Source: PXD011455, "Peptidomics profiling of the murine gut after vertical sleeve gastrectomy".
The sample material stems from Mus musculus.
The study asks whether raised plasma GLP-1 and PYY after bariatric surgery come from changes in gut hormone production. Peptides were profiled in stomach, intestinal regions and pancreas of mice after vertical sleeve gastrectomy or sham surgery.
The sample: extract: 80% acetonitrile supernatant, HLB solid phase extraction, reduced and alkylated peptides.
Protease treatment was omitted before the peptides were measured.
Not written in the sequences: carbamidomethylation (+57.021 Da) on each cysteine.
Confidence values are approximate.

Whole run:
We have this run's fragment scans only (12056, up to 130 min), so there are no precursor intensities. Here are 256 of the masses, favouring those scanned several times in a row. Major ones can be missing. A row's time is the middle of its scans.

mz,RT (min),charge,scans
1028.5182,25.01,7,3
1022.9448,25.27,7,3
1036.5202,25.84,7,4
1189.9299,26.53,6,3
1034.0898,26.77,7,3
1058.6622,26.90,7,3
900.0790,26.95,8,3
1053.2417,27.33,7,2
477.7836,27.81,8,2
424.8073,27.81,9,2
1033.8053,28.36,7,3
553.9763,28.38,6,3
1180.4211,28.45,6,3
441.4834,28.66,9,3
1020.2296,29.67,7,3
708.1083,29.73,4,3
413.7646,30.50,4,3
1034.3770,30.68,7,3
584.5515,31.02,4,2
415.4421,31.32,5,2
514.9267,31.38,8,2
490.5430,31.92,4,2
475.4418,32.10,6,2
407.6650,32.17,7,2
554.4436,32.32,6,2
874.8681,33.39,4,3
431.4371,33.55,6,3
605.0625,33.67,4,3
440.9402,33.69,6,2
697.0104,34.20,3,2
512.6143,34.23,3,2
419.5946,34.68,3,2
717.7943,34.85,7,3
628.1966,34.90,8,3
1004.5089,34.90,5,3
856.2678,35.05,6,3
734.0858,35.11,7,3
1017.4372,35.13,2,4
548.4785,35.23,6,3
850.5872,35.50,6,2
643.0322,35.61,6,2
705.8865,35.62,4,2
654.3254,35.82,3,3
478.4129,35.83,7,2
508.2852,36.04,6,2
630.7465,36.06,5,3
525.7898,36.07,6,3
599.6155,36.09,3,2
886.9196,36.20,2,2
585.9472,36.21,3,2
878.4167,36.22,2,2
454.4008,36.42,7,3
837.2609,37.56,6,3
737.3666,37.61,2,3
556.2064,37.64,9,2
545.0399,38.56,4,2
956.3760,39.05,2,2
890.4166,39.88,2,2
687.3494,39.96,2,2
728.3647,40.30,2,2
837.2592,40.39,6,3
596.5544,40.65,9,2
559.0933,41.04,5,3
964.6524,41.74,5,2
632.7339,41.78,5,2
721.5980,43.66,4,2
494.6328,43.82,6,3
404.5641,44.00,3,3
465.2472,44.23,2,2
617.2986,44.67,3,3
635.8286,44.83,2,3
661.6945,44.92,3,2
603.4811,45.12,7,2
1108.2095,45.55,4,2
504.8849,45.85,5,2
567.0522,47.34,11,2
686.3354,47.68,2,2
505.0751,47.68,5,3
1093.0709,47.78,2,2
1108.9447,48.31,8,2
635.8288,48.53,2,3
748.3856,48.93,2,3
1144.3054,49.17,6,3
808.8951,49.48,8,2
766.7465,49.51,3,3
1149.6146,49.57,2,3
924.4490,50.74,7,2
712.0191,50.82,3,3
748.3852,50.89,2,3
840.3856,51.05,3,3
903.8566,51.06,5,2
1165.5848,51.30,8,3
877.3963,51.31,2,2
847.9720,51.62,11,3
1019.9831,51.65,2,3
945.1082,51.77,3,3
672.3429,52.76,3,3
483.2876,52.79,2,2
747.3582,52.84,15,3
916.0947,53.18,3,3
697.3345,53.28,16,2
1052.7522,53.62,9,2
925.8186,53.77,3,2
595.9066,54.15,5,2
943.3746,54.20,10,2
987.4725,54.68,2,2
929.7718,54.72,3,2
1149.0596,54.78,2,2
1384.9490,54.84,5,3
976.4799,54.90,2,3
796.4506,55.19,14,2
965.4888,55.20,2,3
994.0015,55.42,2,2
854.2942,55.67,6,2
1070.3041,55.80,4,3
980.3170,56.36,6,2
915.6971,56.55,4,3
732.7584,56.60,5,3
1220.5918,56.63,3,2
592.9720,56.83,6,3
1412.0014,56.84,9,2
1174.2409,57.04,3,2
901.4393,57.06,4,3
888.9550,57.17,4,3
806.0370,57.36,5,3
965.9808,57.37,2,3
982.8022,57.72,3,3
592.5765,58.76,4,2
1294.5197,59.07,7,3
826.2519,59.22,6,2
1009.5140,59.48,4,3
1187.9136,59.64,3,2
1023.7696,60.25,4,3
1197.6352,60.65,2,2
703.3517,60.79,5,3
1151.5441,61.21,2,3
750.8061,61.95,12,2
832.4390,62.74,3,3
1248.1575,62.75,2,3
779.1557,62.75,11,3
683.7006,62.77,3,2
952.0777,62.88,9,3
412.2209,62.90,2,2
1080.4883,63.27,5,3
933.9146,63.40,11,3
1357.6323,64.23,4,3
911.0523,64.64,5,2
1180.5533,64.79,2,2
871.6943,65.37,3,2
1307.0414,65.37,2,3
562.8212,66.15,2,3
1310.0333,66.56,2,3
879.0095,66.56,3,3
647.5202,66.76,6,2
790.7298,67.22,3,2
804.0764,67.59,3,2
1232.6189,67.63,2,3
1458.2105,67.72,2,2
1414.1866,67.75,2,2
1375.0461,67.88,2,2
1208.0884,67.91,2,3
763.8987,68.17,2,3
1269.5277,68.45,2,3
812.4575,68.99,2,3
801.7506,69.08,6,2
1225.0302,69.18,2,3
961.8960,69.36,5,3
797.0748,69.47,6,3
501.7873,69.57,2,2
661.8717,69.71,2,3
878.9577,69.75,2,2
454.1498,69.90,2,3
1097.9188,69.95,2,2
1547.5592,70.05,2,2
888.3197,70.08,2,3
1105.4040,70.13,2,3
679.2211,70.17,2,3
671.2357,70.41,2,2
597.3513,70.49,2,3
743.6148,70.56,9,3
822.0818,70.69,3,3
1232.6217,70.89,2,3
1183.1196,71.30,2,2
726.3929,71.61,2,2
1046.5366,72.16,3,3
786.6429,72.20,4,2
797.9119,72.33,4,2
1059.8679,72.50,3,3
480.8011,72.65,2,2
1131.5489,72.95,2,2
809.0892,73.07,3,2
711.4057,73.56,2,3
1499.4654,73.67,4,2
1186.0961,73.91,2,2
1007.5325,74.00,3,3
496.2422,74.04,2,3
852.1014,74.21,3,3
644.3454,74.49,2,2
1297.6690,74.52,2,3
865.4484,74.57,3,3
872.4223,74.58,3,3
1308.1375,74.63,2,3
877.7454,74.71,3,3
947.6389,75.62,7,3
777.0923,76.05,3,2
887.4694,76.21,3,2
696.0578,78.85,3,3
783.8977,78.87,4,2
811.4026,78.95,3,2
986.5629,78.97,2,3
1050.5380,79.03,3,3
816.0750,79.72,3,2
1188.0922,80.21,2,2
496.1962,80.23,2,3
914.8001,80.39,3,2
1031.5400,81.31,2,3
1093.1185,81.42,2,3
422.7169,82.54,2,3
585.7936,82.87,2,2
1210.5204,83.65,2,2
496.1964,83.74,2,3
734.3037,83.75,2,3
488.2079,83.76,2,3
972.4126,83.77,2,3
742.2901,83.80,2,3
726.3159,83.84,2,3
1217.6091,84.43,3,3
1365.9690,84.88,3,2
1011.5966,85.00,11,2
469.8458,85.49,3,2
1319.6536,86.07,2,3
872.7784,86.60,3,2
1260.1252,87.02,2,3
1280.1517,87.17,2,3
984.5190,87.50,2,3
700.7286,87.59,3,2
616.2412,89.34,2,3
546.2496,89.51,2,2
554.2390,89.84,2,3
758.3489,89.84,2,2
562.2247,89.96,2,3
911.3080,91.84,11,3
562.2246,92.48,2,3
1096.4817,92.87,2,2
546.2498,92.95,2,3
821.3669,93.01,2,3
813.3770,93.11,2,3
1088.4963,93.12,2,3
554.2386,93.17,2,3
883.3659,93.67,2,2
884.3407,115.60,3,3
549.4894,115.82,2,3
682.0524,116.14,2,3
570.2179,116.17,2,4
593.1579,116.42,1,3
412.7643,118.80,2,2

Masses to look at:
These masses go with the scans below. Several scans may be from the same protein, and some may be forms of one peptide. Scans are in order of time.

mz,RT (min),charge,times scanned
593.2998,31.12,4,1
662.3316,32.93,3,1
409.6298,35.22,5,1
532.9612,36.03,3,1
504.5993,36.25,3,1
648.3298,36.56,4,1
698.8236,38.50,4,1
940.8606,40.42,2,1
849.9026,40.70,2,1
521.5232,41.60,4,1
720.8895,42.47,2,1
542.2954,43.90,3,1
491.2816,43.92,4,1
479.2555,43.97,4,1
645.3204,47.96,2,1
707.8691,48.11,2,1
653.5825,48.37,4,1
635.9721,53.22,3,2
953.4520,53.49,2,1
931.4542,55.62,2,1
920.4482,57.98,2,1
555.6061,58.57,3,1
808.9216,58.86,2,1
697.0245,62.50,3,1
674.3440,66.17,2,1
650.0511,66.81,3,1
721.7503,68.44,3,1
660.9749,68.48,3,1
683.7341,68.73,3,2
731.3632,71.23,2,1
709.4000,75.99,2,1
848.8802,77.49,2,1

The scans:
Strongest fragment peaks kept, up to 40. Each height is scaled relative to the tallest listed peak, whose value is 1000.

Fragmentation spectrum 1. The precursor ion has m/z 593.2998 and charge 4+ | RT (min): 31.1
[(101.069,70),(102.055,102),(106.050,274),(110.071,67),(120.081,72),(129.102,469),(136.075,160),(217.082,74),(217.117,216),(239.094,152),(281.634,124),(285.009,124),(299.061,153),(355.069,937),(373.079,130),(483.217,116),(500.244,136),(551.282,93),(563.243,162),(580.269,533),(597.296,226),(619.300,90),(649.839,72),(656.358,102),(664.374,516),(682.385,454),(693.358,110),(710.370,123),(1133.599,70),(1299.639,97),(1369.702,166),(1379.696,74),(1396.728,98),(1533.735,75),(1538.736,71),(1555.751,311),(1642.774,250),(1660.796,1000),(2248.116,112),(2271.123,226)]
Rank 1: QEKNPLPSKETIEQEKQAGES
Reliability: 90%
From: Thymosin beta-4 (Tmsb4x, P20065)
Matched peaks:
* 102.06 = imm E
* 106.05 = y1
* 217.08 = y2-H2O
* 483.22 = b4-NH3
* 500.24 = b4
* 580.27 = b5-NH3
* 597.30 = b5
* 619.30 = y6
* 656.36 = int PSKETI
* 693.36 = b6-NH3
* 1133.60 = b10-H2O
* 1642.77 = y15-H2O
* 1660.80 = y15
* 2248.12 = b20-NH3

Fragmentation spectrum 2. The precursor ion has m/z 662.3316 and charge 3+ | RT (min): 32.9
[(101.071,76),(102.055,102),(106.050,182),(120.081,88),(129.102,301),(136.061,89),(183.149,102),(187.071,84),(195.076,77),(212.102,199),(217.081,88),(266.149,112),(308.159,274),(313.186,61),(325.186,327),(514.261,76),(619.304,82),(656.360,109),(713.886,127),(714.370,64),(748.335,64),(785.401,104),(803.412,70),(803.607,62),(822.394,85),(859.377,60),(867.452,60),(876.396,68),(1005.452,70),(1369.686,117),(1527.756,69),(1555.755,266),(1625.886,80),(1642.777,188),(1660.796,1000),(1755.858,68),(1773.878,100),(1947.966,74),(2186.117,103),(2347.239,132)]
Relative to scan 1, the neutral mass is about 385.20 Da lighter. Shared peaks include that scan's y1, y6 and y15. Shifted by that mass: scan 1's b5 to 212.10 (b2 here).
Rank 1: NPLPSKETIEQEKQAGES
Reliability: 90%
From: Thymosin beta-4 (Tmsb4x, P20065)
Matched peaks:
* 101.07 = imm Q
* 102.06 = imm E
* 106.05 = y1
* 187.07 = int GE
* 195.08 = b2-NH3
* 212.10 = b2
* 217.08 = y2-H2O
* 308.16 = b3-NH3
* 313.19 = int PSK
* 325.19 = b3
* 514.26 = int QEKQ
* 619.30 = y6
* 656.36 = int PSKETI
* 748.34 = y7
* 803.41 = b14-NH3++
* 822.39 = y15-NH3++
* 859.38 = y8-NH3
* 867.45 = b8
* 876.40 = y8
* 1005.45 = y9
* 1642.78 = y15-H2O
* 1660.80 = y15
* 1755.86 = y16-H2O
* 1773.88 = y16

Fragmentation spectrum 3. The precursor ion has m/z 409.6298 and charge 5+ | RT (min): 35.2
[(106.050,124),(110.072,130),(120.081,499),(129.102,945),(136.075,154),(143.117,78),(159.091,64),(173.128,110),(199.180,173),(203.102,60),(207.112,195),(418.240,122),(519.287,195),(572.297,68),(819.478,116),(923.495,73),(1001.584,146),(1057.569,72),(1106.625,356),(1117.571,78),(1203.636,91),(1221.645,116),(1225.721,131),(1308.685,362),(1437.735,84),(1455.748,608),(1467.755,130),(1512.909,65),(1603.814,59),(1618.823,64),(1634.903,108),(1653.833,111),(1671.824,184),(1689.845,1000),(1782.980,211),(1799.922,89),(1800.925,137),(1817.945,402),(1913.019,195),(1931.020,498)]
Rank 1: LLKSFFSDKRTTTTRVGS
Reliability: 99%
From: Transmembrane emp24 domain-containing protein 7 (Tmed7, D3YZZ5)
Matched peaks:
* 106.05 = y1
* 120.08 = imm F
* 199.18 = a2
* 203.10 = int TT
* 418.24 = y4
* 519.29 = y5
* 1106.63 = y10
* 1203.64 = y11-H2O
* 1221.65 = y11
* 1308.69 = y12
* 1437.74 = y13-H2O
* 1455.75 = y13
* 1671.82 = y15-H2O
* 1689.85 = y15
* 1782.98 = b15
* 1799.92 = y16-H2O
* 1800.93 = y16-NH3
* 1817.95 = y16
* 1913.02 = y17-H2O
* 1931.02 = y17

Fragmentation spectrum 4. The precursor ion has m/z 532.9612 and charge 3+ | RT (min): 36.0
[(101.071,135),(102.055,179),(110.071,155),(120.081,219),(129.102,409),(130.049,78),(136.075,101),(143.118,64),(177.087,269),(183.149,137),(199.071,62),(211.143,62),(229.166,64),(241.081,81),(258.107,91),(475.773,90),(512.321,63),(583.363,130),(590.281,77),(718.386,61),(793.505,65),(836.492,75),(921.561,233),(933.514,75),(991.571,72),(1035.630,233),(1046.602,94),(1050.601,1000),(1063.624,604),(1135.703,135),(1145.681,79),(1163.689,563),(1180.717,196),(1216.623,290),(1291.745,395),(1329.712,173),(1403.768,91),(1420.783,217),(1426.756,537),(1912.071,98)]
Rank 1: RQKVAPLGAELQESA
Reliability: 99%
From: Apolipoprotein A-I (Apoa1, Q00623)
Matched peaks:
* 101.07 = imm Q
* 102.06 = imm E
* 177.09 = y2
* 183.15 = int PL-CO
* 211.14 = int PL
* 258.11 = int QE
* 583.36 = b5
* 793.51 = b7
* 921.56 = b9
* 1050.60 = b10
* 1145.68 = b11-H2O
* 1163.69 = b11
* 1291.75 = b12
* 1403.77 = b13-NH3
* 1420.78 = b13

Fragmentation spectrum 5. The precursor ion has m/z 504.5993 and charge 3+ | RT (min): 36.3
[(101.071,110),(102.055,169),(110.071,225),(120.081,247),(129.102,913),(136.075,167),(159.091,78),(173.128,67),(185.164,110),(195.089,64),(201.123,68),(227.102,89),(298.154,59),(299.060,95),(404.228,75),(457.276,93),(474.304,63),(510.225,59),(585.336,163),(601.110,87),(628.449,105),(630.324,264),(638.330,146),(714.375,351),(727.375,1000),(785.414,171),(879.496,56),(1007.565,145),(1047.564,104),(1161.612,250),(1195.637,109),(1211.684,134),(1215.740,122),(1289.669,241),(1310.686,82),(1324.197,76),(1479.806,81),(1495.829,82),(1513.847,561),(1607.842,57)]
Rank 1: KSQLQEAPPEWKA
Reliability: 99%
From: Fibrinogen alpha chain (Fga, E9PV24)
Matched peaks:
* 101.07 = imm Q
* 102.06 = imm E
* 159.09 = imm W
* 201.12 = y2-NH3
* 404.23 = y3
* 457.28 = b4
* 585.34 = b5
* 630.32 = y5
* 638.33 = int PPEWK
* 714.38 = b6
* 727.38 = y6
* 785.41 = b7

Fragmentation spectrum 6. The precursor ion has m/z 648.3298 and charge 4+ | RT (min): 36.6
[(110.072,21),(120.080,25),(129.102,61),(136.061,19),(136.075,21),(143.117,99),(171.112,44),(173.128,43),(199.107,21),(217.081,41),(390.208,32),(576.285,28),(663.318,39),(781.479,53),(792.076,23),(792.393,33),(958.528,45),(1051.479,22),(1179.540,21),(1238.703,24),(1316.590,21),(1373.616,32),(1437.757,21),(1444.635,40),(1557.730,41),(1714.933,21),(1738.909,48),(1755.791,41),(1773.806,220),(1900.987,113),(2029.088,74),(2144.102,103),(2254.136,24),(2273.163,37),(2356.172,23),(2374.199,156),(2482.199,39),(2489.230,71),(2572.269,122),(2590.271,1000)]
Rank 1: TDTEDKGEFLSEGGGVRGPRVVER
Reliability: 90%
From: Fibrinogen alpha chain (Fga, E9PV24)
Matched peaks:
* 120.08 = imm F
* 217.08 = b2
* 792.08 = y22+++
* 1238.70 = y12
* 1437.76 = y14-NH3
* 1714.93 = y16
* 1900.99 = y18
* 2029.09 = y19
* 2144.10 = y20
* 2273.16 = y21
* 2356.17 = y22-H2O
* 2374.20 = y22
* 2489.23 = y23
* 2590.27 = precursor

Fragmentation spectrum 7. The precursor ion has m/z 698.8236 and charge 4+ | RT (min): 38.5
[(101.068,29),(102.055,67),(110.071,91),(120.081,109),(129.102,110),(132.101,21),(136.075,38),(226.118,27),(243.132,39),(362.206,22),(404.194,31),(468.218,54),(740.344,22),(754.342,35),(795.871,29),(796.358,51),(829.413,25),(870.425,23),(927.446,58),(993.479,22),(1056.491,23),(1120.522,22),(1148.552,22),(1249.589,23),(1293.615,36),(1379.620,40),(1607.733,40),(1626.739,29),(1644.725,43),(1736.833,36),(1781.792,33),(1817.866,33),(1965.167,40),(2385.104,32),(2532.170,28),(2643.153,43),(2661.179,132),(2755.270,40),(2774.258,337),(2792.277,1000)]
Rank 1: (pyro)-QEEKELGTLHTEETQEGSQKHEEL
Reliability: 90%
From: UDP-glucose:glycoprotein glucosyltransferase 1 (Uggt1, Q6P5E4)
Matched peaks:
* 102.06 = imm E
* 110.07 = imm H
* 132.10 = y1
* 243.13 = y2-H2O
* 740.34 = b6
* 754.34 = b13++
* 795.87 = b14-H2O++
* 796.36 = b14-NH3++
* 870.43 = y7
* 927.45 = y8
* 993.48 = b9-H2O
* 1056.49 = y9
* 1148.55 = b10
* 1249.59 = b11
* 1626.74 = y14-H2O
* 1644.73 = y14
* 1781.79 = y15
* 2385.10 = b21-H2O
* 2532.17 = b22
* 2643.15 = b23-H2O
* 2661.18 = b23
* 2792.28 = precursor

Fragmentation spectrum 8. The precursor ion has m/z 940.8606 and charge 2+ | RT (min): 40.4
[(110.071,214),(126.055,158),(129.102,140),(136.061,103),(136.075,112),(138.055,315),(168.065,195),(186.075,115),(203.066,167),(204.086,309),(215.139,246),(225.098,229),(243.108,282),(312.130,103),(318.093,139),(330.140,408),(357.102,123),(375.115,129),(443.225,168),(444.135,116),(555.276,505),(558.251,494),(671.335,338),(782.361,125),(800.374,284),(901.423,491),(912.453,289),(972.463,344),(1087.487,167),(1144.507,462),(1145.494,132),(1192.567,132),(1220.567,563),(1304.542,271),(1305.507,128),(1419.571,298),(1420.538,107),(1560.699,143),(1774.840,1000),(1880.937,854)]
Rank 1: SDDGSDCGDATELDISHS
Reliability: 99%
From: Fibrinogen alpha chain (Fga, E9PV24)
Matched peaks:
* 110.07 = imm H
* 203.07 = b2
* 225.10 = y2-H2O
* 243.11 = y2
* 312.13 = y3-H2O
* 318.09 = b3
* 330.14 = y3
* 357.10 = b4-H2O
* 375.12 = b4
* 443.23 = y4
* 444.14 = b5-H2O
* 558.25 = y5
* 671.34 = y6
* 782.36 = y7-H2O
* 800.37 = y7
* 901.42 = y8
* 972.46 = y9
* 1087.49 = y10
* 1144.51 = y11
* 1304.54 = y12
* 1419.57 = y13

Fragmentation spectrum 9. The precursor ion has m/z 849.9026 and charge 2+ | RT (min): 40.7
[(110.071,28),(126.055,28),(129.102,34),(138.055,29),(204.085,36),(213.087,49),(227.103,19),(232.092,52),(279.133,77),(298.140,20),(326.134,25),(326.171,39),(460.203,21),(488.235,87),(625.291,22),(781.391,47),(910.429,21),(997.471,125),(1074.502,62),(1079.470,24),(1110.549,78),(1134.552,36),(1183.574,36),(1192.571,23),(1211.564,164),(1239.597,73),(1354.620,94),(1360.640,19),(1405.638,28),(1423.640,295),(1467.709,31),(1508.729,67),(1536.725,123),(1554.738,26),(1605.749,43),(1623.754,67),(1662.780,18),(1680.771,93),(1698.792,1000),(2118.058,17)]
Rank 1: SGSLDELSERHPDLSG
Reliability: 99%
From: Fibrinogen alpha chain (Fga, E9PV24)
Matched peaks:
* 110.07 = imm H
* 213.09 = int PD
* 232.09 = b3
* 326.17 = int PDL
* 460.20 = b5
* 488.24 = y5
* 625.29 = y6
* 781.39 = y7
* 910.43 = y8
* 997.47 = y9
* 1074.50 = b10
* 1110.55 = y10
* 1183.57 = a11
* 1211.56 = b11
* 1239.60 = y11
* 1354.62 = y12
* 1405.64 = b13-H2O
* 1423.64 = b13
* 1467.71 = y13
* 1508.73 = a14
* 1536.73 = b14
* 1554.74 = y14
* 1605.75 = b15-H2O
* 1623.75 = b15
* 1698.79 = precursor

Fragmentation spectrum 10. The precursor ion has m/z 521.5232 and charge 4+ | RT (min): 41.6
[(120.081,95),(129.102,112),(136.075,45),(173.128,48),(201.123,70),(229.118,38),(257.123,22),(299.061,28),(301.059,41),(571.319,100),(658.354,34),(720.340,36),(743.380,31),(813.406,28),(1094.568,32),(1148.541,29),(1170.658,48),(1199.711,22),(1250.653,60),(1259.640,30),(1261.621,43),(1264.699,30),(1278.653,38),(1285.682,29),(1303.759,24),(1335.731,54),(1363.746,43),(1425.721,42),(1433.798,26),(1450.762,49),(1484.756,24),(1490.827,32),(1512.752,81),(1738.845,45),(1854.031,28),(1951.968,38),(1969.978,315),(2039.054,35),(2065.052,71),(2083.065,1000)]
Rank 1: (ac)-SRRYDSRTTIFSPEGRL
Reliability: 90%
From: Proteasome subunit alpha type-4 (Psma4, Q9R1P0)
Matched peaks:
* 120.08 = imm F
* 136.08 = imm Y
* 571.32 = y5
* 658.35 = y6
* 720.34 = b5
* 1148.54 = b9-NH3
* 1250.65 = a10
* 1261.62 = b10-NH3
* 1278.65 = b10
* 1425.72 = b11
* 1484.76 = a12
* 1512.75 = b12
* 1738.85 = b14
* 1951.97 = b16
* 2083.07 = precursor

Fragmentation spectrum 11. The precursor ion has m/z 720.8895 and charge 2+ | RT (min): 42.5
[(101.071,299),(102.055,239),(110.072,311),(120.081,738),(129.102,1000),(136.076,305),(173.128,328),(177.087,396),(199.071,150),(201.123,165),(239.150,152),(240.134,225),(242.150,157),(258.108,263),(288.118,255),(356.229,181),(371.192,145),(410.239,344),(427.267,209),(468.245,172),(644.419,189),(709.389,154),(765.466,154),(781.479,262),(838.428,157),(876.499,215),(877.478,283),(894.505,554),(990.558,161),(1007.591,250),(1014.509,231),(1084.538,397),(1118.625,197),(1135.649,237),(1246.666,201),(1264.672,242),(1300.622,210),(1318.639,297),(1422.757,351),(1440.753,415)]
Against scan 4, the neutral mass is about 156.10 Da lighter. Shared peaks include scan 4's y2. Shifted by that mass: scan 4's b5 to 427.27 (b4 here), b9 to 765.47 (b8 here), b10 to 894.51 (b9 here), b11 to 1007.59 (b10 here), b12 to 1135.65 (b11 here).
Rank 1: QKVAPLGAELQESA
Reliability: 99%
From: Apolipoprotein A-I (Apoa1, Q00623)
Matched peaks:
* 101.07 = a1
* 102.06 = imm E
* 177.09 = y2
* 239.15 = b2-H2O
* 240.13 = b2-NH3
* 242.15 = int LQ
* 258.11 = int QE
* 288.12 = y3-H2O
* 356.23 = b3
* 371.19 = int ELQ
* 410.24 = b4-NH3
* 427.27 = b4
* 468.25 = int PLGAE
* 765.47 = b8
* 876.50 = b9-H2O
* 877.48 = b9-NH3
* 894.51 = b9
* 990.56 = b10-NH3
* 1007.59 = b10
* 1014.51 = y10
* 1118.63 = b11-NH3
* 1135.65 = b11
* 1246.67 = b12-H2O

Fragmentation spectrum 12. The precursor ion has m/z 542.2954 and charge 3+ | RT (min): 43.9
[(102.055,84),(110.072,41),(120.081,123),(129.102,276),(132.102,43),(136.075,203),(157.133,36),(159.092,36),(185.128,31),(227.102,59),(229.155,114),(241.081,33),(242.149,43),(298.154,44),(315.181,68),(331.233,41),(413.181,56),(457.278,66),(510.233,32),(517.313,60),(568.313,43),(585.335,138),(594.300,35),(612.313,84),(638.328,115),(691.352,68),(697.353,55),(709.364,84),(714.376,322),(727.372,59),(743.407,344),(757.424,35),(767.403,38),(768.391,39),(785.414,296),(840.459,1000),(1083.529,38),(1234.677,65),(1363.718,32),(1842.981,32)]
Against scan 5, this peptide measures about 113.09 Da heavier. Recurring here: that scan's b4, b5, b6 and b7. Shifted by that mass: scan 5's y3 to 517.31 (y4 here), y5 to 743.41 (y6 here), y6 to 840.46 (y7 here).
Rank 1: KSQLQEAPPEWKAL
Reliability: 99%
From: Fibrinogen alpha chain (Fga, E9PV24)
Matched peaks:
* 102.06 = imm E
* 132.10 = y1
* 159.09 = imm W
* 185.13 = y2-H2O
* 227.10 = int PE
* 242.15 = int QL
* 315.18 = int WK
* 331.23 = y3
* 413.18 = int PEW
* 457.28 = b4
* 510.23 = int PPEW
* 517.31 = y4
* 568.31 = b5-NH3
* 585.34 = b5
* 612.31 = int PEWKA
* 638.33 = int PPEWK
* 697.35 = b6-NH3
* 709.36 = int PPEWKA
* 714.38 = b6
* 743.41 = y6
* 757.42 = a7
* 767.40 = b7-H2O
* 768.39 = b7-NH3
* 785.41 = b7
* 840.46 = y7

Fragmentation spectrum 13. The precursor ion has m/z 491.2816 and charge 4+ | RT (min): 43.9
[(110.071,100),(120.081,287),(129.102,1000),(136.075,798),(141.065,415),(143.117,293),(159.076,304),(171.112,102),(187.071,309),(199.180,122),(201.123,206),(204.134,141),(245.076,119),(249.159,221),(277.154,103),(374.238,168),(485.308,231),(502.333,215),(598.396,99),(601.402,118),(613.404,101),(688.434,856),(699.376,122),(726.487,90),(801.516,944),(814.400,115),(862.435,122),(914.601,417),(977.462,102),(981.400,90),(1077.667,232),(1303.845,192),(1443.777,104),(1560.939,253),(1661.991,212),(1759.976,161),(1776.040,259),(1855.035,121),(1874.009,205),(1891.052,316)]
Rank 1: ADNTGAKNLYIISVKGIKG
Reliability: 99%
From: Large ribosomal subunit protein uL14 (Rpl23, P62830)
Matched peaks:
* 136.08 = imm Y
* 143.12 = int GI-CO
* 159.08 = a2
* 171.11 = int GI
* 187.07 = b2
* 201.12 = int IS
* 204.13 = y2
* 249.16 = int LY-CO
* 277.15 = int LY
* 374.24 = y4
* 485.31 = y5-NH3
* 502.33 = y5
* 601.40 = y6
* 688.43 = y7
* 801.52 = y8
* 914.60 = y9
* 1077.67 = y10
* 1560.94 = y15
* 1661.99 = y16
* 1776.04 = y17
* 1891.05 = y18

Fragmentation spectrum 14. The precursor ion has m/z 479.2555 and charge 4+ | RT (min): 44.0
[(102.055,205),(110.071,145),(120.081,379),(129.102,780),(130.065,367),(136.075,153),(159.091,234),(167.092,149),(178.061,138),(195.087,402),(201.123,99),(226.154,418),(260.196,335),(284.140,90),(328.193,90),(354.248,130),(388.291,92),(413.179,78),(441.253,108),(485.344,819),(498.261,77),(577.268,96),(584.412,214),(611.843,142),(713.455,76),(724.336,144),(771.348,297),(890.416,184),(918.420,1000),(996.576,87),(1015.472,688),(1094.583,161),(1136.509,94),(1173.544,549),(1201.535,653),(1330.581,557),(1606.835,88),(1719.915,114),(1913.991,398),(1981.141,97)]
Rank 1: GHFGRSEFPWEVPKKL
Reliability: 99%
From: S-adenosylmethionine synthase isoform type-1 (Mat1a, Q91X83)
Matched peaks:
* 102.06 = imm E
* 110.07 = imm H
* 120.08 = imm F
* 159.09 = imm W
* 167.09 = a2
* 195.09 = b2
* 226.15 = int PK
* 260.20 = y2
* 284.14 = int PW
* 354.25 = int PKK
* 388.29 = y3
* 413.18 = int PWE
* 485.34 = y4
* 584.41 = y5
* 713.46 = y6
* 771.35 = b7
* 918.42 = b8
* 996.58 = y8
* 1015.47 = b9
* 1330.58 = b11
* 1719.92 = y14
* 1913.99 = precursor

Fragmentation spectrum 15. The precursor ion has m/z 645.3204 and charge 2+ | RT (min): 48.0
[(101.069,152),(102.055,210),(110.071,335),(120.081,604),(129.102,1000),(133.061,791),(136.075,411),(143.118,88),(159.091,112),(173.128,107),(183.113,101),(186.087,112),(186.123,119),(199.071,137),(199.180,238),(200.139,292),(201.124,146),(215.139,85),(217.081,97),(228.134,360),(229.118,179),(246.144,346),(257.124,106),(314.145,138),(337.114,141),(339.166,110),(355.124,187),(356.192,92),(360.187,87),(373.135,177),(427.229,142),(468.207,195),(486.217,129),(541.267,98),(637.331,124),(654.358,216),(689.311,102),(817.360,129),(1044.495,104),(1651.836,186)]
Rank 1: ESSSLGQQLNLN
Reliability: 99%
From: Apolipoprotein A-I (Apoa1, Q00623)
Matched peaks:
* 102.06 = a1
* 133.06 = y1
* 199.07 = b2-H2O
* 217.08 = b2
* 228.13 = y2-H2O
* 229.12 = y2-NH3
* 246.14 = y2
* 314.15 = int GQQ
* 356.19 = int QLN
* 360.19 = y3
* 373.14 = b4-H2O
* 427.23 = int LGQQ
* 486.22 = b5-H2O
* 689.31 = b7
* 817.36 = b8
* 1044.50 = b10

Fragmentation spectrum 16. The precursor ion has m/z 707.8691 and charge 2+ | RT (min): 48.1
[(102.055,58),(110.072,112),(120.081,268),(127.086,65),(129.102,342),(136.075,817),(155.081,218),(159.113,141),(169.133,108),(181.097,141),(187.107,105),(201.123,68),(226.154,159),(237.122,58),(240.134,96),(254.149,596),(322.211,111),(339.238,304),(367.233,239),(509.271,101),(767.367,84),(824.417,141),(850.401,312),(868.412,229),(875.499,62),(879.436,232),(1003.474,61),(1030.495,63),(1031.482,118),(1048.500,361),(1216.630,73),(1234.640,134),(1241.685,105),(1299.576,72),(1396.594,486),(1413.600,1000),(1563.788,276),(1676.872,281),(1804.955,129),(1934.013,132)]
Rank 1: GPVLPPTNVGSNTY-(amid)
Reliability: 90%
From: Islet amyloid polypeptide (Iapp, P12968)
Matched peaks:
* 127.09 = a2
* 136.08 = imm Y
* 155.08 = b2
* 181.10 = y1
* 226.15 = a3
* 254.15 = b3
* 339.24 = a4
* 367.23 = b4
* 509.27 = int PPTNV
* 875.50 = b9
* 1030.50 = y10-H2O
* 1031.48 = y10-NH3
* 1048.50 = y10
* 1216.63 = b13-H2O
* 1234.64 = b13

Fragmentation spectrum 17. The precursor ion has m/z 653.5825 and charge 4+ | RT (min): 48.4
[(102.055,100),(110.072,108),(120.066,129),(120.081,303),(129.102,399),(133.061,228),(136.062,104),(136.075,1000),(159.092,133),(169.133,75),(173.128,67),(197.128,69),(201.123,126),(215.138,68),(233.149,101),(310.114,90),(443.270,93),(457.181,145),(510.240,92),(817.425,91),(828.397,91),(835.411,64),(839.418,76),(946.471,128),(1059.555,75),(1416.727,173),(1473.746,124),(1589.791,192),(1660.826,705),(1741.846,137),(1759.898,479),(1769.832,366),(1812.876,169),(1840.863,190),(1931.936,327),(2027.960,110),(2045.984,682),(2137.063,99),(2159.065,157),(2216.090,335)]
Rank 1: SHREPPLELKDTDAAVGDNIGYIT
Reliability: 99%
From: Actin-related protein 2/3 complex subunit 2 (Arpc2, Q9CVB6)
Matched peaks:
* 102.06 = y1-H2O
* 110.07 = imm H
* 120.07 = y1
* 136.08 = imm Y
* 215.14 = y2-H2O
* 233.15 = y2
* 510.24 = b4
* 817.43 = b7
* 946.47 = b8
* 1059.56 = b9
* 1589.79 = b14
* 1660.83 = b15
* 1759.90 = b16
* 1931.94 = b18
* 2027.96 = b19-H2O
* 2045.98 = b19
* 2159.07 = b20
* 2216.09 = b21

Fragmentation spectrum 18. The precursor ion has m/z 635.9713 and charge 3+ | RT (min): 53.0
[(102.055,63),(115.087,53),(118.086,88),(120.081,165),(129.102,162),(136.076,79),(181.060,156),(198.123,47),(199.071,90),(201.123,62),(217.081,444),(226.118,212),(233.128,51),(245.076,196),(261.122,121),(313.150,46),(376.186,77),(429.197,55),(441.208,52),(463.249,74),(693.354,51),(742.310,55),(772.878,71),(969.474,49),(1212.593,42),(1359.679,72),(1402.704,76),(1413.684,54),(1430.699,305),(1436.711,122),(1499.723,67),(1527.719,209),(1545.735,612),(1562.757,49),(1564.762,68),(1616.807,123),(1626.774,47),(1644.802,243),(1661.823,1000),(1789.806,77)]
Rank 1: DEPQSQWDKVKDFANV
Reliability: 90%
From: Apolipoprotein A-I (Apoa1, Q00623)
Matched peaks:
* 102.06 = imm E
* 118.09 = y1
* 120.08 = imm F
* 198.12 = int PQ-CO
* 217.08 = a2
* 226.12 = int PQ
* 245.08 = b2
* 313.15 = int PQS
* 441.21 = int PQSQ
* 693.35 = y6
* 742.31 = int PQSQWD
* 1436.71 = y12
* 1564.76 = y13
* 1644.80 = y14-NH3
* 1661.82 = y14

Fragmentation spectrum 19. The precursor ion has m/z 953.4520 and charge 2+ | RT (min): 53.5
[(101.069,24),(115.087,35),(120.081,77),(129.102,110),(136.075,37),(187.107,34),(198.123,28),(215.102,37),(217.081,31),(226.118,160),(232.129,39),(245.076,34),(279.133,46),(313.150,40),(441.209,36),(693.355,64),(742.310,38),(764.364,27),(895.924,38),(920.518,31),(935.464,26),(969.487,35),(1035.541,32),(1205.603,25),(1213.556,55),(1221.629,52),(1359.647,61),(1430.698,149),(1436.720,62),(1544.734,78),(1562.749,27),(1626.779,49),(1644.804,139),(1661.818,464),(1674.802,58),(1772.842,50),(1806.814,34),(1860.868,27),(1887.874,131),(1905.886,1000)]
Same neutral mass as scan 18, at another charge. Recurring here: scan 18's b2, y6, y12 and y14.
Rank 1: DEPQSQWDKVKDFANV
Reliability: 99%
From: Apolipoprotein A-I (Apoa1, Q00623)
Matched peaks:
* 101.07 = imm Q
* 120.08 = imm F
* 215.10 = y2-NH3
* 217.08 = a2
* 232.13 = y2
* 245.08 = b2
* 313.15 = int PQS
* 441.21 = int PQSQ
* 693.36 = y6
* 742.31 = int PQSQWD
* 895.92 = y15++
* 920.52 = y8
* 1035.54 = y9
* 1213.56 = b10
* 1221.63 = y10
* 1436.72 = y12
* 1644.80 = y14-NH3
* 1661.82 = y14
* 1674.80 = b14
* 1772.84 = y15-H2O
* 1905.89 = precursor

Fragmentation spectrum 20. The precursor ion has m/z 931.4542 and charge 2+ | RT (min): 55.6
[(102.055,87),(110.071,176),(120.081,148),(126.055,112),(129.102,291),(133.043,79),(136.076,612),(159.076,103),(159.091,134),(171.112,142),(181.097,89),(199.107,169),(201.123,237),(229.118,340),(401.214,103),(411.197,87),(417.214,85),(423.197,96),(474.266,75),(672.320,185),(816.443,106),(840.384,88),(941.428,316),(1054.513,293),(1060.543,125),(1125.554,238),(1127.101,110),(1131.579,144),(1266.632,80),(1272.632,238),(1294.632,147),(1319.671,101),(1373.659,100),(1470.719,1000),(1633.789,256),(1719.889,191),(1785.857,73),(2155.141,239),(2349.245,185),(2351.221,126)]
Rank 1: EVYPTFALTTRGDAYGT
Reliability: 99%
From: APOBEC1 complementation factor (A1cf, Q5YD48)
Matched peaks:
* 102.06 = a1
* 120.08 = imm F
* 136.08 = imm Y
* 159.08 = y2-H2O
* 171.11 = int PT-CO
* 181.10 = int PT-H2O
* 199.11 = int PT
* 201.12 = a2
* 229.12 = b2
* 417.21 = int PTFA
* 840.38 = y8
* 941.43 = y9
* 1054.51 = y10
* 1125.55 = y11
* 1272.63 = y12
* 1319.67 = b12-NH3
* 1373.66 = y13
* 1470.72 = y14
* 1633.79 = y15

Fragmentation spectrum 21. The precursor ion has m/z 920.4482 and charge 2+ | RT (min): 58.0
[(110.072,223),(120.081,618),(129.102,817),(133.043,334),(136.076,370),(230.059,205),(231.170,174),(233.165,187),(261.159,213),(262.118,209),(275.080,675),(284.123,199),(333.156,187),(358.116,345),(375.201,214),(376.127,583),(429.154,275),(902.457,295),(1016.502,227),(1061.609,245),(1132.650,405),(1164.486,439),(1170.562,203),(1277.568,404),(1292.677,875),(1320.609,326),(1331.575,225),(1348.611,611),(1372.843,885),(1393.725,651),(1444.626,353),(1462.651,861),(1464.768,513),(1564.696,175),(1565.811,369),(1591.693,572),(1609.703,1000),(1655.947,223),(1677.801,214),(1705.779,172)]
Rank 1: CNTATCATQRLANFLV
Reliability: 99%
From: Islet amyloid polypeptide (Iapp, P12968)
Matched peaks:
* 120.08 = imm F
* 133.04 = a1
* 231.17 = y2
* 233.17 = int FL-CO
* 261.16 = int FL
* 262.12 = int NF
* 275.08 = b2
* 333.16 = int ANF
* 358.12 = b3-H2O
* 375.20 = int NFL
* 376.13 = b3
* 429.15 = b4-H2O
* 1061.61 = y9
* 1132.65 = y10
* 1164.49 = b10
* 1277.57 = b11
* 1292.68 = y11
* 1320.61 = a12
* 1331.58 = b12-NH3
* 1348.61 = b12
* 1393.73 = y12
* 1444.63 = b13-H2O
* 1462.65 = b13
* 1464.77 = y13
* 1565.81 = y14
* 1591.69 = b14-H2O
* 1609.70 = b14
* 1705.78 = b15-NH3

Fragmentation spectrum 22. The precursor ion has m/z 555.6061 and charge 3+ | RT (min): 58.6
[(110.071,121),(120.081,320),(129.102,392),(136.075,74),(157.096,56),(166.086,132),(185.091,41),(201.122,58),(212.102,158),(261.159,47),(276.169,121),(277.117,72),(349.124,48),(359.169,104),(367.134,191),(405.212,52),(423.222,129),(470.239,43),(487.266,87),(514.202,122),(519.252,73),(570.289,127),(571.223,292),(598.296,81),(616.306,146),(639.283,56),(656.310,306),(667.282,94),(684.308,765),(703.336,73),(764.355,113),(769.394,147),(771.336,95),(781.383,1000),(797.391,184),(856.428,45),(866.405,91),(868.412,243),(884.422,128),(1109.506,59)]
Rank 1: DNHFGLISPNFKEF
Reliability: 99%
From: Fibrinogen alpha chain (Fga, E9PV24)
Matched peaks:
* 110.07 = imm H
* 120.08 = imm F
* 157.10 = int SP-CO
* 166.09 = y1
* 185.09 = int SP
* 201.12 = int IS
* 212.10 = int PN
* 276.17 = int FK
* 277.12 = y2-H2O
* 349.12 = b3-H2O
* 359.17 = int PNF
* 367.13 = b3
* 405.21 = y3-H2O
* 423.22 = y3
* 487.27 = int PNFK
* 514.20 = b4
* 519.25 = int NFKE
* 570.29 = y4
* 571.22 = b5
* 616.31 = int PNFKE
* 656.31 = a6
* 667.28 = b6-NH3
* 684.31 = b6
* 764.36 = y6-NH3
* 769.39 = a7
* 781.38 = y6
* 797.39 = b7
* 856.43 = a8
* 866.41 = b8-H2O
* 868.41 = y7
* 884.42 = b8

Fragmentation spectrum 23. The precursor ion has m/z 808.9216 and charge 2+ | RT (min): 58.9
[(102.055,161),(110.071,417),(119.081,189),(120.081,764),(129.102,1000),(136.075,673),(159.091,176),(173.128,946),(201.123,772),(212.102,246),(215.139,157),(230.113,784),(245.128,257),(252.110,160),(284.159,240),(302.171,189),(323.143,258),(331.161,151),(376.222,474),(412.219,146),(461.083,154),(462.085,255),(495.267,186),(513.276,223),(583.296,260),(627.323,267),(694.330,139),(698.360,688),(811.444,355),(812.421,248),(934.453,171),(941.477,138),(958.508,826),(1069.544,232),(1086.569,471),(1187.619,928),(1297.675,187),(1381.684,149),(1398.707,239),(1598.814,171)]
Rank 1: SLTQTQFLANHPFL
Reliability: 90%
From: Serpin I2 (Serpini2, Q9JK88)
Matched peaks:
* 110.07 = imm H
* 120.08 = imm F
* 173.13 = a2
* 201.12 = b2
* 212.10 = int TQ-H2O
* 215.14 = int LT
* 230.11 = int TQ
* 245.13 = int PF
* 252.11 = int NH
* 284.16 = b3-H2O
* 302.17 = b3
* 323.14 = int ANH
* 331.16 = int TQT
* 376.22 = y3
* 412.22 = b4-H2O
* 495.27 = y4-H2O
* 513.28 = y4
* 627.32 = y5
* 698.36 = y6
* 811.44 = y7
* 941.48 = y8-NH3
* 958.51 = y8
* 1069.54 = y9-NH3
* 1086.57 = y9
* 1187.62 = y10
* 1297.68 = y11-H2O
* 1398.71 = y12-H2O

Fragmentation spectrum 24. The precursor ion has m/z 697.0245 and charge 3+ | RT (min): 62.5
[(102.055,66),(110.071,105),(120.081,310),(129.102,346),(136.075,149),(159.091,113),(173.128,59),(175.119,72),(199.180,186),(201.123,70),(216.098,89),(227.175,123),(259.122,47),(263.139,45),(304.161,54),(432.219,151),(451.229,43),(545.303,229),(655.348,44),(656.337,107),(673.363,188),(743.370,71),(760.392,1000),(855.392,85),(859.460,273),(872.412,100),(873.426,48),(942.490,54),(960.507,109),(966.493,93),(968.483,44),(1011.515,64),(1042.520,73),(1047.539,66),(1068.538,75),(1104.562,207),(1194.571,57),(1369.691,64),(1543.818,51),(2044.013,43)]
Rank 1: LLENWDTLGSTVSQLQER
Reliability: 99%
From: Apolipoprotein A-I (Apoa1, Q00623)
Matched peaks:
* 102.06 = imm E
* 159.09 = imm W
* 173.13 = int TV-CO
* 175.12 = y1
* 199.18 = a2
* 201.12 = int TV
* 216.10 = int SQ
* 227.18 = b2
* 304.16 = y2
* 432.22 = y3
* 545.30 = y4
* 655.35 = y5-H2O
* 656.34 = b5
* 673.36 = y5
* 743.37 = y6-NH3
* 760.39 = y6
* 855.39 = b7-NH3
* 859.46 = y7
* 872.41 = b7
* 942.49 = y8-H2O
* 960.51 = y8
* 1042.52 = b9
* 1047.54 = y9
* 1104.56 = y10

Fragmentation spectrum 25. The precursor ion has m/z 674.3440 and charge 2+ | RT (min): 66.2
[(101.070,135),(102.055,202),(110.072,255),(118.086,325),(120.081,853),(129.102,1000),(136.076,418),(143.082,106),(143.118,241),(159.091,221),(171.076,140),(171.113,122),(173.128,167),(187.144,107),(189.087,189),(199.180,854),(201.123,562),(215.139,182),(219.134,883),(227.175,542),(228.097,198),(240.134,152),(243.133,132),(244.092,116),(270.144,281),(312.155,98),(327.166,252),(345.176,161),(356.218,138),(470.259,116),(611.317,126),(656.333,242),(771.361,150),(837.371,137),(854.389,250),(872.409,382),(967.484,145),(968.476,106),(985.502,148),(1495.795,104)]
Against scan 24, the neutral mass is about 741.38 Da lighter. The peaks in common include that scan's b2, b5 and b7. Moved by the same mass: that scan's y7 to 118.09 (y1 here), y8 to 219.13 (y2 here).
Rank 1: LLENWDTLGSTV
Reliability: 99%
From: Apolipoprotein A-I (Apoa1, Q00623)
Matched peaks:
* 102.06 = imm E
* 118.09 = y1
* 143.12 = int LG-CO
* 159.09 = imm W
* 171.08 = int ST-H2O
* 171.11 = int LG
* 187.14 = int TL-CO
* 189.09 = int ST
* 199.18 = a2
* 201.12 = y2-H2O
* 215.14 = int TL
* 219.13 = y2
* 227.18 = b2
* 243.13 = int LE
* 244.09 = int EN
* 345.18 = y4-H2O
* 356.22 = b3
* 470.26 = b4
* 656.33 = b5
* 771.36 = b6
* 854.39 = b7-H2O
* 872.41 = b7
* 967.48 = b8-H2O
* 968.48 = b8-NH3
* 985.50 = b8

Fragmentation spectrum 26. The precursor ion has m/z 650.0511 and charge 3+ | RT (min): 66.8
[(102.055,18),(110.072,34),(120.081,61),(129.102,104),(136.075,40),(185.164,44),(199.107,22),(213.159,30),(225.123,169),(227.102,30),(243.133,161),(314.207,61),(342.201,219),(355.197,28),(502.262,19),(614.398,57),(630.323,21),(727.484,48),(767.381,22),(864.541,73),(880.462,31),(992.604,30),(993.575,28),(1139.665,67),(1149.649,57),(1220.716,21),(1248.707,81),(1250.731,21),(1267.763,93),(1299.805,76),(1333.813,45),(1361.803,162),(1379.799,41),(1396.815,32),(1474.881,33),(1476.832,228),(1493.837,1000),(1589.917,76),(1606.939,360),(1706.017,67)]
Rank 1: (ac)-SLVIPEKFQHILRVLN
Reliability: 99%
From: Small ribosomal subunit protein uS13 (Rps18, P62270)
Matched peaks:
* 102.06 = a1
* 110.07 = imm H
* 120.08 = imm F
* 185.16 = int LV-CO
* 199.11 = int PE-CO
* 213.16 = int LV
* 225.12 = b2-H2O
* 227.10 = int PE
* 243.13 = b2
* 314.21 = a3
* 342.20 = b3
* 355.20 = int PEK
* 502.26 = int PEKF
* 614.40 = y5
* 630.32 = int PEKFQ
* 727.48 = y6
* 767.38 = int PEKFQH
* 864.54 = y7
* 992.60 = y8
* 1139.67 = y9
* 1250.73 = y10-NH3
* 1267.76 = y10
* 1396.82 = y11
* 1476.83 = y12-NH3
* 1493.84 = y12
* 1589.92 = y13-NH3
* 1606.94 = y13
* 1706.02 = y14

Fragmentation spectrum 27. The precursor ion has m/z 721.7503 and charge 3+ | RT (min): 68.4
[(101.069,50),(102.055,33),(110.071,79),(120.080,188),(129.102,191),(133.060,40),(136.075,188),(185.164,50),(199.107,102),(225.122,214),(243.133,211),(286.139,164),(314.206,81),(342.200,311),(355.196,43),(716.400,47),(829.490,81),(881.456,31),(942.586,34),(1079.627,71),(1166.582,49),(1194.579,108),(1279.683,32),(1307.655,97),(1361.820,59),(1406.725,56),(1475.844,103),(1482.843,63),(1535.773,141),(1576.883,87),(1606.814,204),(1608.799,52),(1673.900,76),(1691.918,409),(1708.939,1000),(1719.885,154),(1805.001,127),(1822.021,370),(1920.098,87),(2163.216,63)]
Relative to scan 26, this peptide measures about 215.10 Da heavier. The peaks in common include scan 26's b2 and b3. Moved by the same mass: scan 26's y5 to 829.49 (y7 here), y7 to 1079.63 (y9 here), y10 to 1482.84 (y12 here), y12 to 1708.94 (y14 here), y13 to 1822.02 (y15 here).
Rank 1: (ac)-SLVIPEKFQHILRVLNTN
Reliability: 99%
From: Small ribosomal subunit protein uS13 (Rps18, P62270)
Matched peaks:
* 101.07 = imm Q
* 102.06 = a1
* 110.07 = imm H
* 120.08 = imm F
* 133.06 = y1
* 225.12 = b2-H2O
* 243.13 = b2
* 314.21 = a3
* 342.20 = b3
* 355.20 = int PEK
* 716.40 = y6
* 829.49 = y7
* 1079.63 = y9
* 1482.84 = y12
* 1691.92 = y14-NH3
* 1708.94 = y14
* 1805.00 = y15-NH3
* 1822.02 = y15
* 2163.22 = precursor

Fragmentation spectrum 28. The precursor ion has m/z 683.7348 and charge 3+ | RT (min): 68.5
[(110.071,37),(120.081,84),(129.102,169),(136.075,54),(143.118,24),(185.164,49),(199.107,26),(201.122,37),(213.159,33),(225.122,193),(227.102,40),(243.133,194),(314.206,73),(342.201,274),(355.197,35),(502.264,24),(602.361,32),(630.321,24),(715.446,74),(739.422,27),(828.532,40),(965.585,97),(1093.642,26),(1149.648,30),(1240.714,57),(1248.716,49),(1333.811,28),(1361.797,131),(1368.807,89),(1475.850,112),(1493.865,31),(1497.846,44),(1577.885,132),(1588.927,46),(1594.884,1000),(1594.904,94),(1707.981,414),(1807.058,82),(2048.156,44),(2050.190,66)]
Relative to scan 26, the neutral mass is about 101.05 Da heavier. Recurring here: that scan's b2 and b3. Moved by the same mass: scan 26's y5 to 715.45 (y6 here), y6 to 828.53 (y7 here), y7 to 965.59 (y8 here), y8 to 1093.64 (y9 here), y9 to 1240.71 (y10 here).
Rank 1: (ac)-SLVIPEKFQHILRVLNT
Reliability: 99%
From: Small ribosomal subunit protein uS13 (Rps18, P62270)
Matched peaks:
* 110.07 = imm H
* 120.08 = imm F
* 185.16 = int LV-CO
* 199.11 = int PE-CO
* 213.16 = int LV
* 225.12 = b2-H2O
* 227.10 = int PE
* 243.13 = b2
* 314.21 = a3
* 342.20 = b3
* 355.20 = int PEK
* 502.26 = int PEKF
* 602.36 = y5
* 630.32 = int PEKFQ
* 715.45 = y6
* 828.53 = y7
* 965.59 = y8
* 1093.64 = y9
* 1240.71 = y10
* 1368.81 = y11
* 1497.85 = y12
* 1577.89 = y13-NH3
* 1594.90 = y13
* 1707.98 = y14
* 1807.06 = y15

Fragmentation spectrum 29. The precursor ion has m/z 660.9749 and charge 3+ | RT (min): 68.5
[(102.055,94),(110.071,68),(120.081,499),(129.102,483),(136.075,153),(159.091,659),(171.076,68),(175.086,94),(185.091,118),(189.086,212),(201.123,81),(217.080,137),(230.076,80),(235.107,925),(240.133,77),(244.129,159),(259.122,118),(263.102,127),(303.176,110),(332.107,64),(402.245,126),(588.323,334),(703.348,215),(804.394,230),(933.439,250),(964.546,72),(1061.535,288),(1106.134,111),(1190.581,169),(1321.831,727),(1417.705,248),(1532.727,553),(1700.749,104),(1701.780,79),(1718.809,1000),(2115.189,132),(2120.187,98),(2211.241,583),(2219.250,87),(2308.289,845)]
Rank 1: DFWDNLEKETDWVRQ
Reliability: 99%
From: Apolipoprotein A-I (Apoa1, Q00623)
Matched peaks:
* 102.06 = imm E
* 120.08 = imm F
* 159.09 = imm W
* 189.09 = int TD-CO
* 217.08 = int TD
* 230.08 = int DN
* 235.11 = a2
* 263.10 = b2
* 303.18 = y2
* 402.25 = y3
* 588.32 = y4
* 703.35 = y5
* 804.39 = y6
* 933.44 = y7
* 1061.54 = y8
* 1190.58 = y9
* 1417.71 = y11
* 1532.73 = y12
* 1701.78 = y13-NH3
* 1718.81 = y13

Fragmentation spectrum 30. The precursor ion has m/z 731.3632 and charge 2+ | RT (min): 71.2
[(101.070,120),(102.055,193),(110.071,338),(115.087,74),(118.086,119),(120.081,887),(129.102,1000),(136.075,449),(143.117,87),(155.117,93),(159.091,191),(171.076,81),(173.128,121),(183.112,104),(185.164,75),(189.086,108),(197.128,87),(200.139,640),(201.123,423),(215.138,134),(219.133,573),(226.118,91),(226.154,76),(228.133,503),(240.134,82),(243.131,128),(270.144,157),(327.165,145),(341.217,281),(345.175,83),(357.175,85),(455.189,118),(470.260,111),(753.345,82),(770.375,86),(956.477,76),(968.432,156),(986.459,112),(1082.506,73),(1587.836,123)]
Against scan 25, the neutral mass is about 114.04 Da heavier. The peaks in common include scan 25's y1 and y2. Shifted by that mass: that scan's b2 to 341.22 (b3 here), b3 to 470.26 (b4 here), b5 to 770.38 (b6 here), b7 to 986.46 (b8 here).
Rank 1: NLLENWDTLGSTV
Reliability: 99%
From: Apolipoprotein A-I (Apoa1, Q00623)
Matched peaks:
* 102.06 = imm E
* 118.09 = y1
* 159.09 = imm W
* 171.08 = int ST-H2O
* 189.09 = int ST
* 197.13 = int TL-H2O
* 200.14 = a2
* 201.12 = y2-H2O
* 215.14 = int TL
* 219.13 = y2
* 228.13 = b2
* 243.13 = int LE
* 341.22 = b3
* 345.18 = y4-H2O
* 357.18 = int LEN
* 470.26 = b4
* 753.35 = b6-NH3
* 770.38 = b6
* 968.43 = b8-H2O
* 986.46 = b8
* 1082.51 = b9-NH3

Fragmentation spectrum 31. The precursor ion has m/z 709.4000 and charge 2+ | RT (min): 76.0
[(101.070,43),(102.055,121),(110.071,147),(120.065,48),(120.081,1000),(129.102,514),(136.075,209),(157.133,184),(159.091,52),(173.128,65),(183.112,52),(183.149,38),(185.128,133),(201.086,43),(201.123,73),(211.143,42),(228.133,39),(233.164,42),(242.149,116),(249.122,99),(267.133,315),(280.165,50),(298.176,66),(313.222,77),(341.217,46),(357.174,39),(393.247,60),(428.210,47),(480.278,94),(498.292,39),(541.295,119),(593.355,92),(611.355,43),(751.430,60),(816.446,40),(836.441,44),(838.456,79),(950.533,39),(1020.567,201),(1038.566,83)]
Rank 1: AIGVAEPLSISIFT
Reliability: 99%
From: S-adenosylmethionine synthase isoform type-1 (Mat1a, Q91X83)
Matched peaks:
* 102.06 = y1-H2O
* 120.07 = y1
* 120.08 = imm F
* 157.13 = a2
* 173.13 = int LS-CO
* 183.11 = int LS-H2O
* 183.15 = int PL-CO
* 185.13 = b2
* 201.09 = int AE
* 201.12 = int LS
* 211.14 = int PL
* 228.13 = int GVA
* 242.15 = b3
* 249.12 = y2-H2O
* 267.13 = y2
* 280.17 = int PLS-H2O
* 298.18 = int PLS
* 313.22 = a4
* 341.22 = b4
* 357.17 = int GVAE
* 498.29 = int PLSIS
* 541.30 = b6
* 751.43 = b8
* 838.46 = b9
* 1020.57 = b11-H2O
* 1038.57 = b11

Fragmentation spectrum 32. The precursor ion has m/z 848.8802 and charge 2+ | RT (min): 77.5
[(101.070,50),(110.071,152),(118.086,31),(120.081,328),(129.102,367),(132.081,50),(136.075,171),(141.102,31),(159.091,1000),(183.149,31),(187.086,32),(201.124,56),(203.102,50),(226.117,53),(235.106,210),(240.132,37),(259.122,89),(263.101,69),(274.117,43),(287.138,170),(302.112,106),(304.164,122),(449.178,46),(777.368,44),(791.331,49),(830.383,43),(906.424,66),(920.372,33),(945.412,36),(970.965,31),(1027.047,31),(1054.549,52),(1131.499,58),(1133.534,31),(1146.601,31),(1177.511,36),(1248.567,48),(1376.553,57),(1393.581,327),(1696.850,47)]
Compared with scan 29, the neutral mass is about 284.16 Da lighter. Recurring here: scan 29's b2. Shifted by that mass: scan 29's y3 to 118.09 (y1 here), y4 to 304.16 (y2 here), y8 to 777.37 (y6 here), y9 to 906.42 (y7 here), y11 to 1133.53 (y9 here).
Rank 1: DFWDNLEKETDWV
Reliability: 99%
From: Apolipoprotein A-I (Apoa1, Q00623)
Matched peaks:
* 118.09 = y1
* 120.08 = imm F
* 159.09 = imm W
* 235.11 = a2
* 263.10 = b2
* 274.12 = int WD-CO
* 302.11 = int WD
* 304.16 = y2
* 449.18 = b3
* 777.37 = y6
* 791.33 = b6
* 906.42 = y7
* 920.37 = b7
* 1133.53 = y9
* 1177.51 = b9
* 1248.57 = y10
* 1376.55 = b11-NH3
* 1393.58 = b11

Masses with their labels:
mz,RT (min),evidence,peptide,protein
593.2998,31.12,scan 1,QEKNPLPSKETIEQEKQAGES,Tmsb4x
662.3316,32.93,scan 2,NPLPSKETIEQEKQAGES,Tmsb4x
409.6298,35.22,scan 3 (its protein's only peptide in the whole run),LLKSFFSDKRTTTTRVGS,Tmed7 (rests on one peptide)
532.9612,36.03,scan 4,RQKVAPLGAELQESA,Apoa1
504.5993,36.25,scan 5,KSQLQEAPPEWKA,Fga
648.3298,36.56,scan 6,TDTEDKGEFLSEGGGVRGPRVVER,Fga
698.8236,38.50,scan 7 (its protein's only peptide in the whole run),(pyro)-QEEKELGTLHTEETQEGSQKHEEL,Uggt1 (rests on one peptide)
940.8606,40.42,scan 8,SDDGSDCGDATELDISHS,Fga
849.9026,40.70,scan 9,SGSLDELSERHPDLSG,Fga
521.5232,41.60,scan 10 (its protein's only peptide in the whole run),(ac)-SRRYDSRTTIFSPEGRL,Psma4 (rests on one peptide)
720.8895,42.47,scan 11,QKVAPLGAELQESA,Apoa1
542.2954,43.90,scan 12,KSQLQEAPPEWKAL,Fga
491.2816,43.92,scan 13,ADNTGAKNLYIISVKGIKG,Rpl23
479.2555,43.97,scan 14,GHFGRSEFPWEVPKKL,Mat1a
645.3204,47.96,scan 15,ESSSLGQQLNLN,Apoa1
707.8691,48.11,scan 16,GPVLPPTNVGSNTY-(amid),Iapp
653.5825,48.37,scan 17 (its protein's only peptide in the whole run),SHREPPLELKDTDAAVGDNIGYIT,Arpc2 (rests on one peptide)
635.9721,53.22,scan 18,DEPQSQWDKVKDFANV,Apoa1
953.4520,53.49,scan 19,DEPQSQWDKVKDFANV,Apoa1
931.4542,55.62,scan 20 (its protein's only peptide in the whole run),EVYPTFALTTRGDAYGT,A1cf (rests on one peptide)
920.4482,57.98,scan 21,CNTATCATQRLANFLV,Iapp
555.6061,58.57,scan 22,DNHFGLISPNFKEF,Fga
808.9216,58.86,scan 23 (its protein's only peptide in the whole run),SLTQTQFLANHPFL,Serpini2 (rests on one peptide)
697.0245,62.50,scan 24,LLENWDTLGSTVSQLQER,Apoa1
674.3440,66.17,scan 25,LLENWDTLGSTV,Apoa1
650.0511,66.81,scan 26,(ac)-SLVIPEKFQHILRVLN,Rps18
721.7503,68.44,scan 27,(ac)-SLVIPEKFQHILRVLNTN,Rps18
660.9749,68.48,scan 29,DFWDNLEKETDWVRQ,Apoa1
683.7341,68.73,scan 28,(ac)-SLVIPEKFQHILRVLNT,Rps18
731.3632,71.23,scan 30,NLLENWDTLGSTV,Apoa1
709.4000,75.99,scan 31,AIGVAEPLSISIFT,Mat1a
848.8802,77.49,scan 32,DFWDNLEKETDWV,Apoa1

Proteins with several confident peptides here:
- Scans 1 and 2: 2 peptides of Thymosin beta-4 (Tmsb4x, P20065). These scans cover residues 30-50 of its 50 residues.
- Scans 4, 11, 15, 18, 19, 24, 25, 29, 30 and 32: 9 peptides of Apolipoprotein A-I (Apoa1, Q00623). These scans cover residues 25-40, 57-86, 93-107 and 139-153 of its 264 residues.
- Scans 5, 6, 8, 9, 12 and 22: 6 peptides of Fibrinogen alpha chain (Fga, E9PV24). These scans cover residues 20-43, 239-252, 432-449, 451-466 and 469-482 of its 789 residues.
- Scans 14 and 31: 2 peptides of S-adenosylmethionine synthase isoform type-1 (Mat1a, Q91X83). These scans cover residues 322-335 and 379-394 of its 396 residues.
- Scans 16 and 21: 2 peptides of Islet amyloid polypeptide (Iapp, P12968). These scans cover residues 39-54 and 61-74 of its 93 residues.
- Scans 26, 27 and 28: 3 peptides of Small ribosomal subunit protein uS13 (Rps18, P62270). These scans cover residues 2-19 of its 152 residues.